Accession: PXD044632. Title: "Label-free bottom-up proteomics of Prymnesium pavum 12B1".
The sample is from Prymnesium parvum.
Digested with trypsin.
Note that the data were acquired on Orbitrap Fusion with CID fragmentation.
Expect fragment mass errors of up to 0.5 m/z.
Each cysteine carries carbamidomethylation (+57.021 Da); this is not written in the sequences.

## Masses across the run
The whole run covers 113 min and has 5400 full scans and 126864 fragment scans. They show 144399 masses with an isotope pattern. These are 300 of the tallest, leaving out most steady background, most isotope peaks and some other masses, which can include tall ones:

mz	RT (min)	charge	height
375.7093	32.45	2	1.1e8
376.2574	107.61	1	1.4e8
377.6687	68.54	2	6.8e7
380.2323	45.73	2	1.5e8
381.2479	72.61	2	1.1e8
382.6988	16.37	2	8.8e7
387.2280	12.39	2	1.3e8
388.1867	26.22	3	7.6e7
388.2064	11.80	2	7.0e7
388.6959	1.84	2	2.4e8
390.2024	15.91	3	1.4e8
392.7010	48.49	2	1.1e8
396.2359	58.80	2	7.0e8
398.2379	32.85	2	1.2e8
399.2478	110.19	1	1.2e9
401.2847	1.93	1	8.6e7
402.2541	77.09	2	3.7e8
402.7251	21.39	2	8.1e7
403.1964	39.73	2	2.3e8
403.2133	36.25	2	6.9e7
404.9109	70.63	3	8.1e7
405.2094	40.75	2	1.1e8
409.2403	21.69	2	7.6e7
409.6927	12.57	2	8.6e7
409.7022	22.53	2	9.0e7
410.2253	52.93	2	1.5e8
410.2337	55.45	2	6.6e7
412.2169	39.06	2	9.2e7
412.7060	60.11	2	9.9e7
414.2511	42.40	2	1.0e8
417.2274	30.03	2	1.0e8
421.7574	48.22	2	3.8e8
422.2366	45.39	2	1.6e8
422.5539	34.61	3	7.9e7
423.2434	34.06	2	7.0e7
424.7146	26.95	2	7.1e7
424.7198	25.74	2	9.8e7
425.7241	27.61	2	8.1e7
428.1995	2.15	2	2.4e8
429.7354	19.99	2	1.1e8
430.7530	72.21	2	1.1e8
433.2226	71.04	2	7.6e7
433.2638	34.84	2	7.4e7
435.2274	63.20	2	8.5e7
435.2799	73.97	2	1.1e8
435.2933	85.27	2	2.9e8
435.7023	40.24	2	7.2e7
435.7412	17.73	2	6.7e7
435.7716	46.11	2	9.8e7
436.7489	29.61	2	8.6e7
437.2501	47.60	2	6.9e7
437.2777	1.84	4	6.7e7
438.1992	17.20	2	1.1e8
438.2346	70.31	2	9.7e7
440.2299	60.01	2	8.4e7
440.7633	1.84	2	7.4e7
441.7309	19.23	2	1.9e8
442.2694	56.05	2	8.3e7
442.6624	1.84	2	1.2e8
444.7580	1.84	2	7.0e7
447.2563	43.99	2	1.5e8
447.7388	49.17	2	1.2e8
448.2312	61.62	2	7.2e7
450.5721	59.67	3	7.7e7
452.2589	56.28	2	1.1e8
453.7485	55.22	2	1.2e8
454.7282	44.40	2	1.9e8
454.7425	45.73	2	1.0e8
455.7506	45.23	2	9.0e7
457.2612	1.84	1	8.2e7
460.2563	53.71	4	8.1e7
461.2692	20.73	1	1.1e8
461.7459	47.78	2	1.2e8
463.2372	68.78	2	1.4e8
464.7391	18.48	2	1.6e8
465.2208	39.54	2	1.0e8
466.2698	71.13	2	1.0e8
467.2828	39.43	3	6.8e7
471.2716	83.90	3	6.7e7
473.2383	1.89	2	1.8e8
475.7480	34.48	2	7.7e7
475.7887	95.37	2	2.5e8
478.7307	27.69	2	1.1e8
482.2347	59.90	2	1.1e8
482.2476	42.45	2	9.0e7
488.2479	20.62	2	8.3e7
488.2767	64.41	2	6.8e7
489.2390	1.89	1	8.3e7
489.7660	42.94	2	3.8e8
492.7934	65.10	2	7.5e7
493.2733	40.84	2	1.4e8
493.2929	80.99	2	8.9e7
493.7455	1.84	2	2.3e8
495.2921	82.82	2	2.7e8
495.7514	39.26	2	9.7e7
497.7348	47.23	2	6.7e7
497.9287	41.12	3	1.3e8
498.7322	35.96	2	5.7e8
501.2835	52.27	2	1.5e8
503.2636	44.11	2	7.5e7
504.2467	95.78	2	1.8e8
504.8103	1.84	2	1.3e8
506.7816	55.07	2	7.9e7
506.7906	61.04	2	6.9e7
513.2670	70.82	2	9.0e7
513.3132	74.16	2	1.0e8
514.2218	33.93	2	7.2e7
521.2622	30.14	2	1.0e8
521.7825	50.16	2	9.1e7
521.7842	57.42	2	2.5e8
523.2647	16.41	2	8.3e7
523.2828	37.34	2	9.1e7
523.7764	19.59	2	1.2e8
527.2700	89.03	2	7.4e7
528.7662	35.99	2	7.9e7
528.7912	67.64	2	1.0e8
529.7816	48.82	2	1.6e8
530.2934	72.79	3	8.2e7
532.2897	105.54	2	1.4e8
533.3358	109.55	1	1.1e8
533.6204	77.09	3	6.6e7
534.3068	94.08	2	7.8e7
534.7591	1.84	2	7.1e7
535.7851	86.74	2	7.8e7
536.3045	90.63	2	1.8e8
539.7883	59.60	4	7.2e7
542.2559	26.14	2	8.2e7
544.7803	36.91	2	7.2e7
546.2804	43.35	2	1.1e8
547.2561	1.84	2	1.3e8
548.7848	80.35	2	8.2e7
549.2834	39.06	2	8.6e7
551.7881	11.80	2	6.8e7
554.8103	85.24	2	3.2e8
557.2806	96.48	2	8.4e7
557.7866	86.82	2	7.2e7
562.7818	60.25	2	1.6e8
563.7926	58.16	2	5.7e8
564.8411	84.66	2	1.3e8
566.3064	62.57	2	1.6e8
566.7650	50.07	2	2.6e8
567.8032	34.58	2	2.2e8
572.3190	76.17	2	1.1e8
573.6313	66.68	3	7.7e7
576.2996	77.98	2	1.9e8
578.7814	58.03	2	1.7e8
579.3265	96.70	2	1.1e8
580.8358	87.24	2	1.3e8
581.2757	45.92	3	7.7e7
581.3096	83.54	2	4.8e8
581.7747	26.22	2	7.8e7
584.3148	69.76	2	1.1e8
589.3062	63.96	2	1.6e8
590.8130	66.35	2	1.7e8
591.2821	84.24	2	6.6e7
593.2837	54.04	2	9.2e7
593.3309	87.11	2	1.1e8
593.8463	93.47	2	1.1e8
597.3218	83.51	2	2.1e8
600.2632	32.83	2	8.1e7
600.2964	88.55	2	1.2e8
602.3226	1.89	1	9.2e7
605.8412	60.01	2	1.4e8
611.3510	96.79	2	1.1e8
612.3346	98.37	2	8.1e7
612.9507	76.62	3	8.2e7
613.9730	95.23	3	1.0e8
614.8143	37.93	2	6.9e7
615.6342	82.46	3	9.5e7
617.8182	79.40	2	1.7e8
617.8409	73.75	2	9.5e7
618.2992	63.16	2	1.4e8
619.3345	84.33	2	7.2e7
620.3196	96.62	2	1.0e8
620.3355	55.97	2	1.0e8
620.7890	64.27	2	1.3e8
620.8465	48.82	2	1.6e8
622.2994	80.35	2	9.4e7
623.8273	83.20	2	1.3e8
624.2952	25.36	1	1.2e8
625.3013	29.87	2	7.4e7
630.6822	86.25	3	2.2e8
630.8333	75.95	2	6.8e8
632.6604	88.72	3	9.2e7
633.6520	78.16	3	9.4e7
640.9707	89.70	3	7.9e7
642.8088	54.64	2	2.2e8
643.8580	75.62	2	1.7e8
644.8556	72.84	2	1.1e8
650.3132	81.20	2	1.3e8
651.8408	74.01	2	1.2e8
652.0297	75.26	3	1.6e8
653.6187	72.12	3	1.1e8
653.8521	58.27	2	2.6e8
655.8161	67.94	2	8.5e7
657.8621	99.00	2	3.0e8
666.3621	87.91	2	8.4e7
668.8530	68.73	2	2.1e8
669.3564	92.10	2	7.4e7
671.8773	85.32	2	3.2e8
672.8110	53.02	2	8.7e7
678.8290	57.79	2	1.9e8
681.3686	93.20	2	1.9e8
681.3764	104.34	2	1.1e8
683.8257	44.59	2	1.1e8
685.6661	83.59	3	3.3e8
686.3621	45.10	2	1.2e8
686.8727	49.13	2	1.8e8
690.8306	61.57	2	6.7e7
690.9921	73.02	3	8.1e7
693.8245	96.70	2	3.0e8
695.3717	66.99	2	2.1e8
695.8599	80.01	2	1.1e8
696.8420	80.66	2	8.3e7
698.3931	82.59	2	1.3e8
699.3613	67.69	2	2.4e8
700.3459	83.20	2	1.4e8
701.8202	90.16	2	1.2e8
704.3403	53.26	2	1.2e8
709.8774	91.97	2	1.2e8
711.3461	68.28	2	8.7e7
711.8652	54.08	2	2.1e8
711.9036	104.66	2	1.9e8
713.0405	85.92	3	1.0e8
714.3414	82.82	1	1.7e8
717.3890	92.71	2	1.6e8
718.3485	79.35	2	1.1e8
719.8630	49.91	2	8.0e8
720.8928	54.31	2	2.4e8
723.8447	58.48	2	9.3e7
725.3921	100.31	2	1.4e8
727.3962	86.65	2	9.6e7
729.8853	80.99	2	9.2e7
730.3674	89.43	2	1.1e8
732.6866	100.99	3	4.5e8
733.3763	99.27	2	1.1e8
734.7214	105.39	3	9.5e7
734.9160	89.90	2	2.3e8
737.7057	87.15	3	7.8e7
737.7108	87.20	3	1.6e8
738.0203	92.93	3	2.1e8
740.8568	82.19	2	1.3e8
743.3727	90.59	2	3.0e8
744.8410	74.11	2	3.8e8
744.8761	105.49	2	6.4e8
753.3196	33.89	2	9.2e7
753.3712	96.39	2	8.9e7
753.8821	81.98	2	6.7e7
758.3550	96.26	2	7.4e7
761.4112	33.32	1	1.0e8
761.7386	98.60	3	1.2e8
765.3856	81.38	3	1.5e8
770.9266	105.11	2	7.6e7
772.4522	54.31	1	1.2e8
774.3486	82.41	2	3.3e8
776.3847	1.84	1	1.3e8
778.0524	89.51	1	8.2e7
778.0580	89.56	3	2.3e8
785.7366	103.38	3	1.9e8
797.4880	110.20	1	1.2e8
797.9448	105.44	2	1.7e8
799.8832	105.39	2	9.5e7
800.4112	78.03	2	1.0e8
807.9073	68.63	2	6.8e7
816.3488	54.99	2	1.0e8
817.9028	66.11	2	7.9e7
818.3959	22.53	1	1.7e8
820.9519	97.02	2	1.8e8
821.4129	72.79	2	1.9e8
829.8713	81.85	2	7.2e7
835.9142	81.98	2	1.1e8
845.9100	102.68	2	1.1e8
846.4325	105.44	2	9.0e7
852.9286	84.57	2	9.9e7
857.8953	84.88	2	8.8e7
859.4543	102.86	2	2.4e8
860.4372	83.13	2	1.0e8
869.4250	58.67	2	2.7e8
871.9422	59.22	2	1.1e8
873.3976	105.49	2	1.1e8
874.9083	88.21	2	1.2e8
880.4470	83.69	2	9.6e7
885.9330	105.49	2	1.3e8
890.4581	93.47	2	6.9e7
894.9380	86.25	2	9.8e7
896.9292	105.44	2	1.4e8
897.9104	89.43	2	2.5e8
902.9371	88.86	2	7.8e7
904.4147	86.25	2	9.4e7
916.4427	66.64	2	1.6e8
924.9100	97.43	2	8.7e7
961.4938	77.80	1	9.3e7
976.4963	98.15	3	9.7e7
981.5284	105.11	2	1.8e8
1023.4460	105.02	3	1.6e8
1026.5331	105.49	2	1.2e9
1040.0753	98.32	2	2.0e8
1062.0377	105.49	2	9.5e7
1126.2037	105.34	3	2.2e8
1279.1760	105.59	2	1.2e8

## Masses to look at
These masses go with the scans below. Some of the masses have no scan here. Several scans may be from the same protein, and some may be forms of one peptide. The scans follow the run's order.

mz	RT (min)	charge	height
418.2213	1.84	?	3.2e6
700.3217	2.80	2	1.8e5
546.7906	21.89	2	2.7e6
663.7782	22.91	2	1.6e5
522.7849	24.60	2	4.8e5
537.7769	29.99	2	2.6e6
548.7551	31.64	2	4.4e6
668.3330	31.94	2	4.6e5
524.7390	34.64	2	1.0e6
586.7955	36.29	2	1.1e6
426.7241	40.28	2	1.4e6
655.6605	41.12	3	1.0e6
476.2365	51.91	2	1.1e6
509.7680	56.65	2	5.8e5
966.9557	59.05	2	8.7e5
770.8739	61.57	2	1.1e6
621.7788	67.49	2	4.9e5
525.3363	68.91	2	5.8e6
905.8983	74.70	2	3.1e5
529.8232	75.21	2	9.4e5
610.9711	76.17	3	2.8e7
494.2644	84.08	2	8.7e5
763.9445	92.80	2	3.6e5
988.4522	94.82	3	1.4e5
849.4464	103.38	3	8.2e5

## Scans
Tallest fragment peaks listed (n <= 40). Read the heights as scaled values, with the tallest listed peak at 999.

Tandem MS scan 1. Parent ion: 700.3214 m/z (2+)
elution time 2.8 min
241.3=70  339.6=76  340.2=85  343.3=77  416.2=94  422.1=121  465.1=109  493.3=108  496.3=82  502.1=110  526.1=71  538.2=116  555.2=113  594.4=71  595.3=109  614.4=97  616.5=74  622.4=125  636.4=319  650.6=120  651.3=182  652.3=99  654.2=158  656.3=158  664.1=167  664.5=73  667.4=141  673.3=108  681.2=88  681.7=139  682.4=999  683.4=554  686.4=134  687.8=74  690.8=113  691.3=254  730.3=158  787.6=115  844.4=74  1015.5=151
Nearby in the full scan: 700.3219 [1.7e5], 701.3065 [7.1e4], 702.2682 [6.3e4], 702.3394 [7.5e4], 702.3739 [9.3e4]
Proposed peptide: VGGGGGGGGGGGGGGGGGGVR, probability 0.90
Source protein: Uncharacterized protein (AB1Y20_015584, A0AB34JXK2)
Peaks accounted for: precursor-H2O++ (691.3), y9-NH3 (656.3), y10 (730.3), y15 (1015.5), y19++ (622.4), b9-H2O (538.2), y11 (787.6), y6 (502.1), b10-H2O (595.3), y9 (673.3), y12 (844.4), y8 (616.5)

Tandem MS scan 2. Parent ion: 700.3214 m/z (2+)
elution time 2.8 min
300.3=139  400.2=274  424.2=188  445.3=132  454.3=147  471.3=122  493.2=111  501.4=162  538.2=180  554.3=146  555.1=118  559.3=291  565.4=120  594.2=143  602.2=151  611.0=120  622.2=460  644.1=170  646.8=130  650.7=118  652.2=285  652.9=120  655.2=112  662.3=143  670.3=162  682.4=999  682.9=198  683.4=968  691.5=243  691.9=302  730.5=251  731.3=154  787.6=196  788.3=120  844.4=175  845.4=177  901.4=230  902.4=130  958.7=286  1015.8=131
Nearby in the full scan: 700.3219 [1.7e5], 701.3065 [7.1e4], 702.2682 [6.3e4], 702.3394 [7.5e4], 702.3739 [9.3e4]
Proposed peptide: VGGGGGGGGGGGGGGGGGGVR, probability 0.99
Source protein: Uncharacterized protein (AB1Y20_015584, A0AB34JXK2)
Peaks accounted for: y19++ (622.2), y7 (559.3), b11-H2O (652.2), precursor-H2O++ (691.5), y13 (901.4), b7-H2O (424.2), b9-H2O (538.2), y12 (844.4), b11 (670.3), a5 (300.3), y5 (445.3), y13 M+1 (902.4), y17++ (565.4)

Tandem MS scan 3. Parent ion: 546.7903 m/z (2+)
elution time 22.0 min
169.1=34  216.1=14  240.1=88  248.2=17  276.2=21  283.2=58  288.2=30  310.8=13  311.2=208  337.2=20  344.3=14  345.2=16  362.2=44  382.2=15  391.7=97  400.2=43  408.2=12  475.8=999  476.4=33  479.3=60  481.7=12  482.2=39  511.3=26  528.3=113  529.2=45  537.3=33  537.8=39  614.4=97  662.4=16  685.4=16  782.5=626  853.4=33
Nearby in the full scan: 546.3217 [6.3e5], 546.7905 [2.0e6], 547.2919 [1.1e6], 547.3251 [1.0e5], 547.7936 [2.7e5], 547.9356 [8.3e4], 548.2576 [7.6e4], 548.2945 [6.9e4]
Proposed peptide: AAPAPAPSPSAR, probability 0.99
Source protein: Uncharacterized protein (AB1Y20_002318, A0AB34JBE3)
Peaks accounted for: y10++ (475.8), y8 (782.5), b4 (311.2), y8++ (391.7), y6 (614.4), b3 (240.1), b6 (479.3), a4 (283.2), precursor-H2O++ (537.8), y9 (853.4), y11++ (511.3), b5 (408.2)

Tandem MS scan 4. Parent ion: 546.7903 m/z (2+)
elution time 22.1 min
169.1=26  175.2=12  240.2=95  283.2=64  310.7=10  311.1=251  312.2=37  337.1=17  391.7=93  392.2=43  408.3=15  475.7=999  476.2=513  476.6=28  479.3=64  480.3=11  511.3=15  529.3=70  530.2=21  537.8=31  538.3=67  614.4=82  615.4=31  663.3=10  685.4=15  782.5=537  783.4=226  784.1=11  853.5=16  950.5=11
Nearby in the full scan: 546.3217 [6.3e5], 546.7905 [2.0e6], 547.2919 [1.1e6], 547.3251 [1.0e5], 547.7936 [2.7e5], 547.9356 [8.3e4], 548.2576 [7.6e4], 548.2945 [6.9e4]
Same precursor as scan 3 and at about the same time. Recurring here: that scan's b3, b4, b5, b6, y6, y8, y8++ and y10++.
Proposed peptide: AAPAPAPSPSAR, probability 0.99
Source protein: Uncharacterized protein (AB1Y20_002318, A0AB34JBE3)
Peaks accounted for: y10++ (475.7), y8 (782.5), b4 (311.1), y8 M+1 (783.4), b3 (240.2), y8++ (391.7), y6 (614.4), b6 (479.3), a4 (283.2), y6 M+1 (615.4), precursor-H2O++ (537.8), b5 (408.3), y1 (175.2), b6 M+1 (480.3)

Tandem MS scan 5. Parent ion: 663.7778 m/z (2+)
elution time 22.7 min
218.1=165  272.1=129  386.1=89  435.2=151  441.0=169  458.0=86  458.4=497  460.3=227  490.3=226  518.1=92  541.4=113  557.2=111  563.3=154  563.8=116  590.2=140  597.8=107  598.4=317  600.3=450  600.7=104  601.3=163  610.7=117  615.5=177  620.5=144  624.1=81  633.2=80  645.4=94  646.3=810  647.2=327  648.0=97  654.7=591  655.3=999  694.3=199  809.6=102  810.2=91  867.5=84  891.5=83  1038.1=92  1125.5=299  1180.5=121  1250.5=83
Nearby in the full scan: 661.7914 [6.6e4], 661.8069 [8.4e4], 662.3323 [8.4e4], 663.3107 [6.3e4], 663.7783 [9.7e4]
Proposed peptide: SNSNDDSFGNAAK, probability 0.99
Source protein: Protein kinase domain-containing protein (AB1Y20_014557, A0AB34ICM9)
Peaks accounted for: precursor-H2O++ (654.7), y11 (1125.5), y5 (460.3), a5 (490.3), y7 (694.3), y2 (218.1), y11++ (563.3), y12++ (620.5), y6-NH3 (590.2), b3-NH3 (272.1), b12 (1180.5), b5 (518.1), b4-NH3 or y4-NH3 (386.1), b6 (633.2)

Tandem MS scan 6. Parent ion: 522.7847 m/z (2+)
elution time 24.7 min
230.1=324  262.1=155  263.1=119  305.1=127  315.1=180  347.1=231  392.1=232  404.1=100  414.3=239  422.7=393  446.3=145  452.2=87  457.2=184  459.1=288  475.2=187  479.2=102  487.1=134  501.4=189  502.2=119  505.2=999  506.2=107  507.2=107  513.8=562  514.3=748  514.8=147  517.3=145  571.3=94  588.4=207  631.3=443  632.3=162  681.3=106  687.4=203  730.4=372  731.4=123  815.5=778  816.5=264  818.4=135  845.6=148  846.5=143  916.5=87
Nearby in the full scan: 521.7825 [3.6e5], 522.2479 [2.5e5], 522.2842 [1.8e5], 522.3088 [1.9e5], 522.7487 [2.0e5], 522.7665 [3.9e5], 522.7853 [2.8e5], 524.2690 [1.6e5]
Proposed peptide: TQQVLAADAK, probability 0.99
Source protein: PKZILLA-2 giant polyketide synthase (PKZILLA-2, A0AB34JL72)
Peaks accounted for: y8 (815.5), precursor-H2O++ (514.3), b2 (230.1), y8 M+1 (816.5), y6 (588.4), y7 (687.4), y5 (475.2), b4 (457.2), y3-H2O (315.1), y4 (404.1), y6-NH3 (571.3)

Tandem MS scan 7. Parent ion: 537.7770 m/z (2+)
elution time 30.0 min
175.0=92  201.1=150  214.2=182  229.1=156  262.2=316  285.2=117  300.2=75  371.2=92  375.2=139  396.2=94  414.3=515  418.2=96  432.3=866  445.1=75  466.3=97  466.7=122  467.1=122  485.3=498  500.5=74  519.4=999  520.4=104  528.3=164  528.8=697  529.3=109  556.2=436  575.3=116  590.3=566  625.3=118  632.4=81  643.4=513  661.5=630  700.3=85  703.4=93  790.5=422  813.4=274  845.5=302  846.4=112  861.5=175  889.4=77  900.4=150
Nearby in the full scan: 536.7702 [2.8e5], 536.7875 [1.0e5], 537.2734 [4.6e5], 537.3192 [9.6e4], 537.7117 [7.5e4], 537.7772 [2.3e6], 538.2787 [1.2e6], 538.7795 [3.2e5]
Proposed peptide: AAAAEAASGLSR, probability 0.99
Source protein: PKZILLA-2 giant polyketide synthase (PKZILLA-2, A0AB34JL72)
Peaks accounted for: y5 (519.4), y4 (432.3), precursor-H2O++ (528.8), y7 (661.5), y6 (590.3), b5 (414.3), b8 (643.4), b6 (485.3), b7 (556.2), y8 (790.5), y2 (262.2), b10 (813.4), b3 (214.2), y9 (861.5), b11 (900.4), y3 (375.2), y10++ (466.7), b8-H2O (625.3), b4 (285.2), y5 M+1 (520.4), b5-H2O (396.2), y1 (175.0), b9 (700.3)

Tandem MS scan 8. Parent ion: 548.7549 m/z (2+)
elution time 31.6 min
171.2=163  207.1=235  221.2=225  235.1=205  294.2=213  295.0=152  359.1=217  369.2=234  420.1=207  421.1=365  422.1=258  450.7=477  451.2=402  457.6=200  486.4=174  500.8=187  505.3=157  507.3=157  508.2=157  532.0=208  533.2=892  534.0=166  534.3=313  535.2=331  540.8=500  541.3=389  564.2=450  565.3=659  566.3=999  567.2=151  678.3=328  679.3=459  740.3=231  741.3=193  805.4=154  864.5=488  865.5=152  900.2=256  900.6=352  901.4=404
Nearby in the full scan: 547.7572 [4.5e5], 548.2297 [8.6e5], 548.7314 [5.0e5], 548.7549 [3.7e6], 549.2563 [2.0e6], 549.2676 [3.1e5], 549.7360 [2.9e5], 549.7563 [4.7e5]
Proposed peptide: no peptide assigned

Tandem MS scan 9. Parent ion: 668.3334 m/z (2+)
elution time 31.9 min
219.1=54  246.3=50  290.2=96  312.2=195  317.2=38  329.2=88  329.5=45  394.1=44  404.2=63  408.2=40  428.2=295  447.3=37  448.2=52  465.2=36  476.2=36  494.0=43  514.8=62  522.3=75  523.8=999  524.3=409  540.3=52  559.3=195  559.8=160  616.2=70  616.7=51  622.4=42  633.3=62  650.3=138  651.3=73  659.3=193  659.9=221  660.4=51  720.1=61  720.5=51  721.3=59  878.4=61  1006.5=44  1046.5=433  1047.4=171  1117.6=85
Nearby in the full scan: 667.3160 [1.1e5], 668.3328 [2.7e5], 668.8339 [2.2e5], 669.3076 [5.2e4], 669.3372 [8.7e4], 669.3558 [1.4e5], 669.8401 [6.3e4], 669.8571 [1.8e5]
Proposed peptide: AFAPTQSQTSAAR, probability 0.99
Source protein: PKZILLA-2 giant polyketide synthase (PKZILLA-2, A0AB34JL72)
Peaks accounted for: y10++ (523.8), y10 (1046.5), y11++ (559.3), precursor-H2O++ (659.3), y10 M+1 (1047.4), b3 (290.2), y11 (1117.6), y4 (404.2), y10-H2O++ (514.8), y6 (633.3), b2 (219.1), y7 (720.5), y2 (246.3), y3 (317.2)

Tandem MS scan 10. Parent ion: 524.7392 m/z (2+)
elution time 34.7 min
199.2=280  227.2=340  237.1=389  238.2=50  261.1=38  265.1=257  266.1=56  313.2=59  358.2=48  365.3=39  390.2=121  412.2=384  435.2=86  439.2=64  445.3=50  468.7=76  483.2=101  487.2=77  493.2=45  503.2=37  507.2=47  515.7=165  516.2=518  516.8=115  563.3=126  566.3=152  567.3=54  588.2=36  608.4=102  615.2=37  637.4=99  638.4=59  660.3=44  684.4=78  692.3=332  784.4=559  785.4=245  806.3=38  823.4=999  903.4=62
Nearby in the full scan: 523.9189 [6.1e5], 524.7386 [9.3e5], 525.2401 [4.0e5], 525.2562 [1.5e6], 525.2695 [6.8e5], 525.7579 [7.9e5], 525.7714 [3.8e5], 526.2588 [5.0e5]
Proposed peptide: TYFAGTTCK, probability 0.45; or something unlisted, probability 0.55
Source protein: PKZILLA-2 giant polyketide synthase (PKZILLA-2, A0AB34JL72), if the peptide is right
Peaks accounted for: y7 (784.4), a2 (237.1), b3 (412.2), b2 (265.1), y7 M+1 (785.4), precursor-H2O++ (515.7), y5 (566.3), y3-H2O (390.2), b4 (483.2), y6 (637.4), y5 M+1 (567.3)

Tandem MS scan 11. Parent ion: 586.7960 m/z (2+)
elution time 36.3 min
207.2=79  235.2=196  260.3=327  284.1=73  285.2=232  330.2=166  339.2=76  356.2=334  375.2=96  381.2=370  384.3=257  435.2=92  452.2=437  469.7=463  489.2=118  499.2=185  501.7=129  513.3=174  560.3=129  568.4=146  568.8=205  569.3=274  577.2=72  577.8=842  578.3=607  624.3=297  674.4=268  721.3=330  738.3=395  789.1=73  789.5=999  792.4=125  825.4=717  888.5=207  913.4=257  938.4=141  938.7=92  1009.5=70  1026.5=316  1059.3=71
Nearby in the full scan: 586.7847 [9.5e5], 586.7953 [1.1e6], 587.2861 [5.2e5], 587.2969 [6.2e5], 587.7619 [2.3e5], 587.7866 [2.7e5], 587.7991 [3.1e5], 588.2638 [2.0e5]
Proposed peptide: LGNVDNANDIK, probability 0.99
Source protein: non-specific serine/threonine protein kinase (AB1Y20_020895, A0AB34JYS0)
Peaks accounted for: y7 (789.5), precursor-H2O++ (577.8), y2 (260.3), b10 (1026.5), y6 (674.4), b4 (384.3), b9 (913.4), b3 (285.2), y8 (888.5), b5 (499.2), y5 (560.3), y9++ (501.7), y4 (489.2), y3 (375.2), b10-NH3 (1009.5)

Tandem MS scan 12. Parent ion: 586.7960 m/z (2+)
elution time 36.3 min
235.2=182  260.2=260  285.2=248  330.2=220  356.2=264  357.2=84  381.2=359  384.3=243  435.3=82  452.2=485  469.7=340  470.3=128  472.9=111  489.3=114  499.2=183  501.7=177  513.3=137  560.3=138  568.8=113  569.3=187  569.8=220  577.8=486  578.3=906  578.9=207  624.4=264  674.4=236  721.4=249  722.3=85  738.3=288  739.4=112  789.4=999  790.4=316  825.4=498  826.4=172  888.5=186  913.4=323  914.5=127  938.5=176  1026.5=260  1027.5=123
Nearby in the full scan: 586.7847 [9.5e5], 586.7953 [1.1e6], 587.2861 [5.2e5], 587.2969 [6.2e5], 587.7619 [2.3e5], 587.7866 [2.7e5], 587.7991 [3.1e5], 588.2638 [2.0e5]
Same precursor as scan 11 and at about the same time. The peaks in common include scan 11's b10, y2, y4, y5, y6, y7, y8 and y9++.
Proposed peptide: LGNVDNANDIK, probability 0.99
Source protein: non-specific serine/threonine protein kinase (AB1Y20_020895, A0AB34JYS0)
Peaks accounted for: y7 (789.4), precursor-H2O++ (577.8), b9 (913.4), y7 M+1 (790.4), a4 (356.2), y2 (260.2), b10 (1026.5), b3 (285.2), b4 (384.3), y6 (674.4), y8 (888.5), b5 (499.2), y9++ (501.7), y5 (560.3), b9 M+1 (914.5), b10 M+1 (1027.5), y4 (489.3)

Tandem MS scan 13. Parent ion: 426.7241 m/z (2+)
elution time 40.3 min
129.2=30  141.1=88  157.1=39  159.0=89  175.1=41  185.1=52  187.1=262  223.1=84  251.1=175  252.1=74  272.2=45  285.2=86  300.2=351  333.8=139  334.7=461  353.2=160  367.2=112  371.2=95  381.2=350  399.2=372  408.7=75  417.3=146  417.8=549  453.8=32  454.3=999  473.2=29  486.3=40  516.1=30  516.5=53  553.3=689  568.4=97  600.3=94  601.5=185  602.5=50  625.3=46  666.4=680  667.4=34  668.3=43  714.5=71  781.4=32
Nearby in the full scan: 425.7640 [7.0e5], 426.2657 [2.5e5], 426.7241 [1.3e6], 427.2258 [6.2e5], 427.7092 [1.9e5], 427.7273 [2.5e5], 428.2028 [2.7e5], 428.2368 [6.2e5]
Proposed peptide: ADLVSYGK, probability 0.99
Source protein: PKZILLA-2 giant polyketide synthase (PKZILLA-2, A0AB34JL72)
Peaks accounted for: y4 (454.3), y5 (553.3), y6 (666.4), precursor-H2O++ (417.8), b4 (399.2), b3 (300.2), b4-H2O (381.2), b2 (187.1), y6++ (333.8), y3 (367.2), a4 (371.2), a2 (159.0), a3 (272.2), b5 (486.3), y6 M+1 (667.4), y7 (781.4), y1-H2O (129.2)

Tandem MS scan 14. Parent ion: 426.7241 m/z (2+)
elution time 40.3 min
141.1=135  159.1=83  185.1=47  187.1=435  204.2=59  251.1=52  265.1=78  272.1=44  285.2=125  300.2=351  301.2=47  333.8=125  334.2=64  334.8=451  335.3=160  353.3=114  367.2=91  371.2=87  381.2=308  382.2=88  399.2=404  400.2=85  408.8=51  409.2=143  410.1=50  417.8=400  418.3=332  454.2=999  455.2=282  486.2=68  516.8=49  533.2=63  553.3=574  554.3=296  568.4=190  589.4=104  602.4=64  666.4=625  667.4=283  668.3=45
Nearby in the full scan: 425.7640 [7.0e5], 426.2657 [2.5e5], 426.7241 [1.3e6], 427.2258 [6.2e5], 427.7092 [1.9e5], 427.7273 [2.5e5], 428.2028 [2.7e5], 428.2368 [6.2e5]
The same precursor as scan 13 and at about the same time. Recurring here: scan 13's b3, b4, b5, y3, y4, y5, y6 and y6++.
Proposed peptide: ADLVSYGK, probability 0.99
Source protein: PKZILLA-2 giant polyketide synthase (PKZILLA-2, A0AB34JL72)
Peaks accounted for: y4 (454.2), y6 (666.4), y5 (553.3), b2 (187.1), b4 (399.2), precursor-H2O++ (417.8), b3 (300.2), b4-H2O (381.2), y6 M+1 (667.4), y4 M+1 (455.2), y6++ (333.8), y3 (367.2), b4-H2O M+1 (382.2), a4 (371.2), b4 M+1 (400.2), a2 (159.1), b5 (486.2), y2 (204.2), a3 (272.1)

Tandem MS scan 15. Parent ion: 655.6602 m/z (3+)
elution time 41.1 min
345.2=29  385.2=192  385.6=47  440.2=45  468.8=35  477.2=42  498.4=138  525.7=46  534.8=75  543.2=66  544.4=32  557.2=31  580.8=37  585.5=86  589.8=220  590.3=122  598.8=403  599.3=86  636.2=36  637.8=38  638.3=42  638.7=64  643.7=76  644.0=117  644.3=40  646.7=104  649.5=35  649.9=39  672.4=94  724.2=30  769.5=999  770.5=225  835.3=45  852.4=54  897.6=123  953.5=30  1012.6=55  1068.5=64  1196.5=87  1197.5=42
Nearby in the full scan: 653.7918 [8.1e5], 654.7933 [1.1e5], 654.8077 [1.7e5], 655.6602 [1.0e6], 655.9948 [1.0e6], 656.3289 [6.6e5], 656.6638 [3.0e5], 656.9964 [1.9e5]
Proposed peptide: QAAHSGTAQTDQPSSPLLR, probability 0.90
Source protein: PKZILLA-2 giant polyketide synthase (PKZILLA-2, A0AB34JL72)
Peaks accounted for: y7 (769.5), b12++ (598.8), y7 M+1 (770.5), b12-H2O++ (589.8), y7++ (385.2), y4 (498.4), y8 (897.6), y6 (672.4), b12 (1196.5), y5 (585.5), b11++ (534.8), b11 (1068.5), y9 (1012.6), b9 (852.4), b11-H2O++ (525.7), b13-H2O++ (638.3), b12 M+1 (1197.5), b7-NH3 (636.2), b8 (724.2), b10 (953.5)

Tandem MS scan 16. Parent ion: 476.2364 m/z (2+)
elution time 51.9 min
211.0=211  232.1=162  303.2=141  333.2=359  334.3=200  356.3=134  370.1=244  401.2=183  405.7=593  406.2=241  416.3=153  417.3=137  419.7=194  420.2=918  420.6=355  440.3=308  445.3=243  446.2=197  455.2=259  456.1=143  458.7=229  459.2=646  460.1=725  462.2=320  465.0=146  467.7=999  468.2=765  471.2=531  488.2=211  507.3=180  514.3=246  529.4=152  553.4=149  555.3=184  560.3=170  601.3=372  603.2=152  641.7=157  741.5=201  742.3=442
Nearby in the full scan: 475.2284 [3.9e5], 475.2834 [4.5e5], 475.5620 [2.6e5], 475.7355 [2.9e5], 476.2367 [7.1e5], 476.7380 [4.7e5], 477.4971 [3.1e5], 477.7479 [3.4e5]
Proposed peptide: none found

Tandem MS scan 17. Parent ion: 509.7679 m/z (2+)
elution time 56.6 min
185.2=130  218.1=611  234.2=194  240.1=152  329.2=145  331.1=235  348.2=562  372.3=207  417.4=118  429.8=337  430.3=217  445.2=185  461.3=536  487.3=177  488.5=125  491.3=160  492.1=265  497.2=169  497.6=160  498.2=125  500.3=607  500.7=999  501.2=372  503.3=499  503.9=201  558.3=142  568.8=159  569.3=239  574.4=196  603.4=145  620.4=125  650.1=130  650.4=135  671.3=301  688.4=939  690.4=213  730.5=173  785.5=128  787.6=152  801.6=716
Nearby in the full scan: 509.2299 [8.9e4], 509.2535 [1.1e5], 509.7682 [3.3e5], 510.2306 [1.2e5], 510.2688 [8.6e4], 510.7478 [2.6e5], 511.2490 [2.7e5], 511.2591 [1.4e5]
Proposed peptide: GCINLLNSK, probability 0.99
Source protein: non-specific serine/threonine protein kinase (AB1Y20_020895, A0AB34JYS0)
Peaks accounted for: precursor-H2O++ (500.7), y6 (688.4), y7 (801.6), b2 (218.1), y3 (348.2), y4 (461.3), b6 (671.3), b3 (331.1), y5 (574.4), y2 (234.2), b4 (445.2), b5 (558.3), b7 (785.5)

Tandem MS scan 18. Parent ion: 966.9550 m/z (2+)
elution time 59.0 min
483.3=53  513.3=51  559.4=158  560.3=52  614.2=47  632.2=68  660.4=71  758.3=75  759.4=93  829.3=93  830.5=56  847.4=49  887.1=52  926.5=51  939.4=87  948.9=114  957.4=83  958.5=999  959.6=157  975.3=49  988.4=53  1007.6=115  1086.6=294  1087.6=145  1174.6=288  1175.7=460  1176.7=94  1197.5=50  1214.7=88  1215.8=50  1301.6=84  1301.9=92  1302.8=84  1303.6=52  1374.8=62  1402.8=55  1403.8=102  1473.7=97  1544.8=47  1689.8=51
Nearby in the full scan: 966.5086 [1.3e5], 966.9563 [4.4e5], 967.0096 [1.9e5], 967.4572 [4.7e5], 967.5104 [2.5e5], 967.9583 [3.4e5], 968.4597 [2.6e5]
Proposed peptide: SADDAATSQGAPNSTGLELK, probability 0.99
Source protein: non-specific serine/threonine protein kinase (AB1Y20_020895, A0AB34JYS0)
Peaks accounted for: y11 (1086.6), y5 (559.4), y11 M+1 (1087.6), y15 (1473.7), b9-H2O (829.3), y13 (1301.9), y12 (1214.7), y13 M+1 (1302.8), b11-H2O (957.4), y6 (660.4), b7 (632.2), b15 (1374.8), y14 (1402.8), y5 M+1 (560.3), b6-H2O (513.3), y12 M+1 (1215.8), y12-NH3 (1197.5), b11 (975.3), b9 (847.4), b7-H2O (614.2)

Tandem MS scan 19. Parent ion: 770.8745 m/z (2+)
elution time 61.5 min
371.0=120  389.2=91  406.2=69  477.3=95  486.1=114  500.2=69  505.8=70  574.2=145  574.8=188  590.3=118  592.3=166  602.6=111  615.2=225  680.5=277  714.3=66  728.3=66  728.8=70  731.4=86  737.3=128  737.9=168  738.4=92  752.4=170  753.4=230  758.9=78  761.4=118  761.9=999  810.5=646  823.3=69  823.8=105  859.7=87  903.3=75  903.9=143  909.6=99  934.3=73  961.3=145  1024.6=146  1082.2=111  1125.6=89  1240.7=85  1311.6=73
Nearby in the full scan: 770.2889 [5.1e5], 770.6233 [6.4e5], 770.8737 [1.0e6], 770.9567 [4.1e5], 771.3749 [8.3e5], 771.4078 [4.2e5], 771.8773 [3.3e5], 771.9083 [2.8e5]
Proposed peptide: QTADTDVGYLATASK, probability 0.99
Source protein: ADP,ATP carrier protein (AB1Y20_023383, A0AB34JGU7)
Peaks accounted for: precursor-H2O++ (761.9), y8 (810.5), y7 (753.4), b6-NH3 (615.2), y10 (1024.6), y6 (590.3), y9 (909.6), y5 (477.3), y4-NH3 (389.2), y11 (1125.6), b7 (731.4), y12 (1240.7), y13 (1311.6), b9-NH3 (934.3), b5-NH3 (500.2), y4 (406.2), b7-NH3 (714.3)

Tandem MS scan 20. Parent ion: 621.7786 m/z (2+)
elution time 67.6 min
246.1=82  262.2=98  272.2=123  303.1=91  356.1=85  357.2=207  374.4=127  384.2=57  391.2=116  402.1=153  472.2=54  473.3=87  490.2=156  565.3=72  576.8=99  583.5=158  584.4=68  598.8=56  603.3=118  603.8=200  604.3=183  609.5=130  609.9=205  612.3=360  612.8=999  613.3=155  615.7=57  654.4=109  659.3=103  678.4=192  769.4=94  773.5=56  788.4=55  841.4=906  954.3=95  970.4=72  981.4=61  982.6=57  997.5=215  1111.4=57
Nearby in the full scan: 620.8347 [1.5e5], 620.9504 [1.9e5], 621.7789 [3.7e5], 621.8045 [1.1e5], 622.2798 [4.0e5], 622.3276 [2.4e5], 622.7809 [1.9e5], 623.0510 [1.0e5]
Proposed peptide: MNGVYTWESR, probability 0.99
Source protein: PKZILLA-2 giant polyketide synthase (PKZILLA-2, A0AB34JL72)
Peaks accounted for: precursor-H2O++ (612.8), y6 (841.4), y8 (997.5), y5 (678.4), y8-H2O++ (490.2), b4 (402.1), y3 (391.2), y2 (262.2), b3 (303.1), b2 (246.1), b5 (565.3), b8 (981.4), y9 (1111.4), b4-H2O (384.2)

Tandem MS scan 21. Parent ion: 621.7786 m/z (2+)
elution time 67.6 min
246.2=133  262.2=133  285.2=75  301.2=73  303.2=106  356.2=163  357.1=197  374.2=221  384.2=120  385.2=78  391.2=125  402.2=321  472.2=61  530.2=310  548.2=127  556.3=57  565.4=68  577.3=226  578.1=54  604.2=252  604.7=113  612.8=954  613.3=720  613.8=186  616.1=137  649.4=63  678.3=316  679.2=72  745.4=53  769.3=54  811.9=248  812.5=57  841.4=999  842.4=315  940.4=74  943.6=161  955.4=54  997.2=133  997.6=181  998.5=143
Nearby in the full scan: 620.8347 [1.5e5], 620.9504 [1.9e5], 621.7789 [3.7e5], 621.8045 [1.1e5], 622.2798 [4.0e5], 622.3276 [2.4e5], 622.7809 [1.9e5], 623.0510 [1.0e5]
The same precursor as scan 20 and at about the same time. Shared peaks include scan 20's b3, b4, b5, y2, y3, y5, y6 and y8.
Proposed peptide: MNGVYTWESR, probability 0.99
Source protein: PKZILLA-2 giant polyketide synthase (PKZILLA-2, A0AB34JL72)
Peaks accounted for: y6 (841.4), precursor-H2O++ (612.8), b4 (402.2), y5 (678.3), y6 M+1 (842.4), y4 (577.3), a4 or y3-NH3 (374.2), y8 (997.6), y8 M+1 (998.5), y2 (262.2), b2 (246.2), b5-NH3 (548.2), y3 (391.2), b4-H2O (384.2), b3 (303.2), b3-H2O (285.2), y7 (940.4), y5 M+1 (679.2), b5 (565.4), b6-NH3 (649.4), y9++ (556.3)

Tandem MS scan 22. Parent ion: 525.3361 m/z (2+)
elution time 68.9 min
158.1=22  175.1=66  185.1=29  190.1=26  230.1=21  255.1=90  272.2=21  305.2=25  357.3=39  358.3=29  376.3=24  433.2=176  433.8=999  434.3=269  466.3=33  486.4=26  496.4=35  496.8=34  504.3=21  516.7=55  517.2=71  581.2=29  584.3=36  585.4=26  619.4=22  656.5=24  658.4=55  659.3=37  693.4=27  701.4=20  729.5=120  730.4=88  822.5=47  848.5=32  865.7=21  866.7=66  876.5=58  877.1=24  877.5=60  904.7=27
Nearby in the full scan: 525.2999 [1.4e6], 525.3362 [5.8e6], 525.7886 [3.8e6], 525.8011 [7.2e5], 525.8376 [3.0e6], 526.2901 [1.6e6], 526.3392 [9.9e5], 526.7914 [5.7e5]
Proposed peptide: LAPIAVQPLK, probability 0.90
Source protein: Uncharacterized protein (AB1Y20_002318, A0AB34JBE3)
Peaks accounted for: y8++ (433.2), y3 (357.3), y5 (584.3), b5 (466.3), y8-NH3 (848.5), b2 (185.1), b7 (693.4), y8 (865.7)

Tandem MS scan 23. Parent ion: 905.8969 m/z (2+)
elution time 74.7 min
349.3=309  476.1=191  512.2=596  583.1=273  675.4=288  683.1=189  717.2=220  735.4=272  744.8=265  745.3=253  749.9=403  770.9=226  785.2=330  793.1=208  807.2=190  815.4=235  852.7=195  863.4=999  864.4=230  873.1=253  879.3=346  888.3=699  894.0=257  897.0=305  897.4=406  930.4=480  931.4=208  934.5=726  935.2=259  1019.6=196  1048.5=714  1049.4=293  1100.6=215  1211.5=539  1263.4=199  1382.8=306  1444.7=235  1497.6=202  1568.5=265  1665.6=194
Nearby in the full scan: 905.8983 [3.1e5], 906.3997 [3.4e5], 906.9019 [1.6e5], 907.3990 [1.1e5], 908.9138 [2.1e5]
Proposed peptide: ELADGNYNASTYYMAK, probability 0.99
Source protein: ABC transporter domain-containing protein (AB1Y20_010680, A0AB34IP90)
Peaks accounted for: y7 (863.4), y8 (934.5), y9 (1048.5), y4 (512.2), y10 (1211.5), b9-H2O (930.4), y14++ (785.2), y3 (349.3), y12 (1382.8), precursor-H2O++ (897.0), y9 M+1 (1049.4), y5 (675.4), b6-NH3 (583.1), a7 (735.4), y14 (1568.5), b7-H2O (745.3), b13-H2O (1444.7), y7 M+1 (864.4), y13 (1497.6), y12-H2O++ (683.1)

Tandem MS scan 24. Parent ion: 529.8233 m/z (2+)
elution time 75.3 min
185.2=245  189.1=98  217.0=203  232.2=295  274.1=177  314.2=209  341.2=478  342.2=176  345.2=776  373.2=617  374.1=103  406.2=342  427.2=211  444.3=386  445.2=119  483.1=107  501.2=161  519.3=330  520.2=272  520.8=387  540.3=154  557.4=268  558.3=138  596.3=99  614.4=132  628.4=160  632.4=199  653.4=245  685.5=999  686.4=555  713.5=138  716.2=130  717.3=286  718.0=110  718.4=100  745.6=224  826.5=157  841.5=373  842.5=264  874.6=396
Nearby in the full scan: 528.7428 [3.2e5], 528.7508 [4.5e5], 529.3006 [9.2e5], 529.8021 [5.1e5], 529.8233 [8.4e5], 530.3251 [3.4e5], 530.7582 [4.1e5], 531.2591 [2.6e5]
Proposed peptide: LAEILLTASK, probability 0.99
Source protein: ADP,ATP carrier protein (AB1Y20_023383, A0AB34JGU7)
Peaks accounted for: y7++ (373.2), y8 (874.6), precursor-H2O++ (520.8), y4 (406.2), y5 (519.3), b2 (185.2), b6 (653.4), y7 (745.6), b4 (427.2), b3 (314.2), y6 (632.4), b5 (540.3), y6-H2O (614.4)

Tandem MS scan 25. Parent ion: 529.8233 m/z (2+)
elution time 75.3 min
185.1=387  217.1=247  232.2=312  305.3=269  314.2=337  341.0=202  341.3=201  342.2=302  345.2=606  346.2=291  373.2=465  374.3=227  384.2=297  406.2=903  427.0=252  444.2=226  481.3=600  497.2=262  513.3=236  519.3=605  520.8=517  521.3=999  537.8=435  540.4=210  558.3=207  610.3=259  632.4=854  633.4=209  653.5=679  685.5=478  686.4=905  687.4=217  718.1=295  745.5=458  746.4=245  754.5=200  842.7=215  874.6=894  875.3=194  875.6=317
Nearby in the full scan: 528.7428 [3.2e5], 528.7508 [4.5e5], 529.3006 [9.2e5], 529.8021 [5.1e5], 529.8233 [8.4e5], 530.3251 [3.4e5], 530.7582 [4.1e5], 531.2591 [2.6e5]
The same precursor as scan 24 and at about the same time. Shared peaks include that scan's b5, b6, y4, y5, y6, y7, y7++ and y8.
Proposed peptide: LAEILLTASK, probability 0.99
Source protein: ADP,ATP carrier protein (AB1Y20_023383, A0AB34JGU7)
Peaks accounted for: y4 (406.2), y8 (874.6), y6 (632.4), b6 (653.5), y5 (519.3), precursor-H2O++ (520.8), y7++ (373.2), y7 (745.5), b2 (185.1), b3 (314.2), y3 (305.3), y2-NH3 (217.1), y7 M+1 (746.4), b5 (540.4), y6 M+1 (633.4), b7 (754.5)

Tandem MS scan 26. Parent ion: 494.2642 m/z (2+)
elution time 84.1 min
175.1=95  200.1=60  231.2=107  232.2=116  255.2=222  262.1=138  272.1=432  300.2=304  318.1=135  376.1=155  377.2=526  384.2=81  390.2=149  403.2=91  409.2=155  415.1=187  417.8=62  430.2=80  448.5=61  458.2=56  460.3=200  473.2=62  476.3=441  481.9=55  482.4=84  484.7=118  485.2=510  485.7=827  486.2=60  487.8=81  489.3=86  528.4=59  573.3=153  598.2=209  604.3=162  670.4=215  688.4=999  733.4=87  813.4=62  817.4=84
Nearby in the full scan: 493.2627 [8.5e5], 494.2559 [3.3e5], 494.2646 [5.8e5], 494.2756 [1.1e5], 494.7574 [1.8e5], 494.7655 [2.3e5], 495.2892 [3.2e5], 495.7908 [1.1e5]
Proposed peptide: WLDLGVER, probability 0.99
Source protein: PKZILLA-2 giant polyketide synthase (PKZILLA-2, A0AB34JL72)
Peaks accounted for: y6 (688.4), precursor-H2O++ (485.7), a2 (272.1), b2 (300.2), y4 (460.3), b3 (415.1), y5 (573.3), y1 (175.1), y3 (403.2), b7 (813.4), b4 (528.4)

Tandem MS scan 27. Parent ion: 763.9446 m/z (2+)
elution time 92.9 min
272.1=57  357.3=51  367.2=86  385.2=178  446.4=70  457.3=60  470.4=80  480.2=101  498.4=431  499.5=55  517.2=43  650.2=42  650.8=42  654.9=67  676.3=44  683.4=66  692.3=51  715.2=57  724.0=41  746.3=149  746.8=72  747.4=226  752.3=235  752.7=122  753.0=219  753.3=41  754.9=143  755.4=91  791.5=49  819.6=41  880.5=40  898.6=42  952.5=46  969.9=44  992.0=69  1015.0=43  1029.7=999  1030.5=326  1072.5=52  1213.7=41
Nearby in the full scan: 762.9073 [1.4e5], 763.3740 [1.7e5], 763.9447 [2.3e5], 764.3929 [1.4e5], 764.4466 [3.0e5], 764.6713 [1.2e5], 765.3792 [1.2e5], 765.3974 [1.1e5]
Proposed peptide: SAILLPGGASTLSIAR, probability 0.90
Source protein: PKZILLA-2 giant polyketide synthase (PKZILLA-2, A0AB34JL72)
Peaks accounted for: y11 (1029.7), b5 (498.4), y11 M+1 (1030.5), y7 (747.4), b4 (385.2), precursor-H2O++ (754.9), b5-H2O (480.2), b4-H2O (367.2), a5 (470.4), y4 (446.4), b3 (272.1), b5 M+1 (499.5), a4 (357.3)

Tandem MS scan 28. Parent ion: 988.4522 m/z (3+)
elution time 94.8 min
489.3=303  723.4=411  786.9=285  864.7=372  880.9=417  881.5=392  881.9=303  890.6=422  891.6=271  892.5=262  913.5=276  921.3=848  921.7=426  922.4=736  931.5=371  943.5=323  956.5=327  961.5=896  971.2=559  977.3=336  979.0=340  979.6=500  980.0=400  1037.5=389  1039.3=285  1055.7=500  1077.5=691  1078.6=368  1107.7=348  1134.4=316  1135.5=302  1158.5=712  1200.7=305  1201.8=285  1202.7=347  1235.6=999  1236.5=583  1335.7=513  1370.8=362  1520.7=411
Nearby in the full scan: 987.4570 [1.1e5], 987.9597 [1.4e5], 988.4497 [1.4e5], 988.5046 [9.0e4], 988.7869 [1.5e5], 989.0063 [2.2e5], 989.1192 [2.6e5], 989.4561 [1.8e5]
Proposed peptide: SDTSGNSTSGLDATVHCAGALATNSVWQR, probability 0.90
Source protein: PKZILLA-2 giant polyketide synthase (PKZILLA-2, A0AB34JL72)
Peaks accounted for: y8 (961.5), y22++ (1158.5), y17++ (921.7), y7 (890.6), b18++ (881.5), b22++ (1037.5), y21++ (1107.7), y11 (1202.7), y18++ (979.0), y3 (489.3), y7 M+1 (891.6)

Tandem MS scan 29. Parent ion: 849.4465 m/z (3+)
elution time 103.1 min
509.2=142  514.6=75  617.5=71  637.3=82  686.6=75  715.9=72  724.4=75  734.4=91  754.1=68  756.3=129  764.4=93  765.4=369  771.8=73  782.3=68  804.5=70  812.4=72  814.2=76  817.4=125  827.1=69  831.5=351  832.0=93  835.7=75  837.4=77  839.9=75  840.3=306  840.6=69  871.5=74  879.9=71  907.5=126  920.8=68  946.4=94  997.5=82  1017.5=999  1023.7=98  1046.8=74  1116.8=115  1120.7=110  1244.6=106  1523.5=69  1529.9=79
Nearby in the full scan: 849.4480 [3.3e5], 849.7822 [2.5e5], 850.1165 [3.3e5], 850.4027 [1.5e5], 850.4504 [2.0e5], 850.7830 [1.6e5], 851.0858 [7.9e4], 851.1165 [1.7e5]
Proposed peptide: AVRPYDVAQGNTSAVPALVEAYVR, probability 0.60; or something unlisted, probability 0.40
Source protein: PKZILLA-2 giant polyketide synthase (PKZILLA-2, A0AB34JL72), if the peptide is right
Peaks accounted for: y9 (1017.5), b15++ (765.4), y7-H2O (831.5), b17-H2O++ (840.3), y9++ (509.2), b15-H2O++ (756.3), y10 (1116.8), b19-H2O++ (946.4), y5 (637.3), b15 (1529.9), b16++ (814.2), b21-H2O++ (1046.8), b14++ (715.9), y8 (920.8)

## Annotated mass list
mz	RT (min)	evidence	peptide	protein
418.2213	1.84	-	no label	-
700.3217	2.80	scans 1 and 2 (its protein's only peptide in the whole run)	VGGGGGGGGGGGGGGGGGGVR	Uncharacterized protein (A0AB34JXK2) (rests on one peptide)
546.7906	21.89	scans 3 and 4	AAPAPAPSPSAR	Uncharacterized protein (A0AB34JBE3)
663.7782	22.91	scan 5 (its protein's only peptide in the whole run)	SNSNDDSFGNAAK	Protein kinase domain-containing protein (A0AB34ICM9) (rests on one peptide)
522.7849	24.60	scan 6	TQQVLAADAK	PKZILLA-2
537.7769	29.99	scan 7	AAAAEAASGLSR	PKZILLA-2
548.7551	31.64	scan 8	no label	-
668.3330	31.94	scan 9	AFAPTQSQTSAAR	PKZILLA-2
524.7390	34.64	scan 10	TYFAGTTCK (only a guess)	PKZILLA-2, if the peptide is right
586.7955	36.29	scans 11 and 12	LGNVDNANDIK	non-specific serine/threonine protein kinase (A0AB34JYS0)
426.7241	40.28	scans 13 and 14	ADLVSYGK	PKZILLA-2
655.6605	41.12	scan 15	QAAHSGTAQTDQPSSPLLR	PKZILLA-2
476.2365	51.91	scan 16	no label	-
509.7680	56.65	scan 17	GCINLLNSK	non-specific serine/threonine protein kinase (A0AB34JYS0)
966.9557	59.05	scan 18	SADDAATSQGAPNSTGLELK	non-specific serine/threonine protein kinase (A0AB34JYS0)
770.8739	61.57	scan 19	QTADTDVGYLATASK	ADP,ATP carrier protein (A0AB34JGU7)
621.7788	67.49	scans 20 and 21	MNGVYTWESR	PKZILLA-2
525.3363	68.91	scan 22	LAPIAVQPLK	Uncharacterized protein (A0AB34JBE3)
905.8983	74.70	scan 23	ELADGNYNASTYYMAK	ABC transporter domain-containing protein (A0AB34IP90)
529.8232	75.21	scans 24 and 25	LAEILLTASK	ADP,ATP carrier protein (A0AB34JGU7)
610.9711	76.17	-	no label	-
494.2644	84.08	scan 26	WLDLGVER	PKZILLA-2
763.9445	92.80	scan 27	SAILLPGGASTLSIAR	PKZILLA-2
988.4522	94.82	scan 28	SDTSGNSTSGLDATVHCAGALATNSVWQR	PKZILLA-2
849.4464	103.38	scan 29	AVRPYDVAQGNTSAVPALVEAYVR (uncertain)	PKZILLA-2, if the peptide is right

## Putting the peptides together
- Scans 3, 4 and 22: 2 peptides of Uncharacterized protein (AB1Y20_002318, A0AB34JBE3). These scans cover residues 47-58 and 80-89 of its 224 residues.
- Scans 6, 7, 9, 13, 14, 15, 20, 21, 26, 27 and 28: 9 peptides of PKZILLA-2 giant polyketide synthase (PKZILLA-2, A0AB34JL72). These scans cover residues 3608-3626, 6598-6605, 11088-11097, 16669-16681, 19089-19096, 19218-19227, 23129-23140, 25121-25149 and 27899-27914 of its 30685 residues. Scans 10 and 29 may belong here too.
- Scans 11, 12, 17 and 18: 3 peptides of non-specific serine/threonine protein kinase (AB1Y20_020895, A0AB34JYS0). These scans cover residues 107-135 and 438-448 of its 542 residues.
- Scans 19, 24 and 25: 2 peptides of ADP,ATP carrier protein (AB1Y20_023383, A0AB34JGU7). These scans cover residues 19-28 and 236-250 of its 307 residues.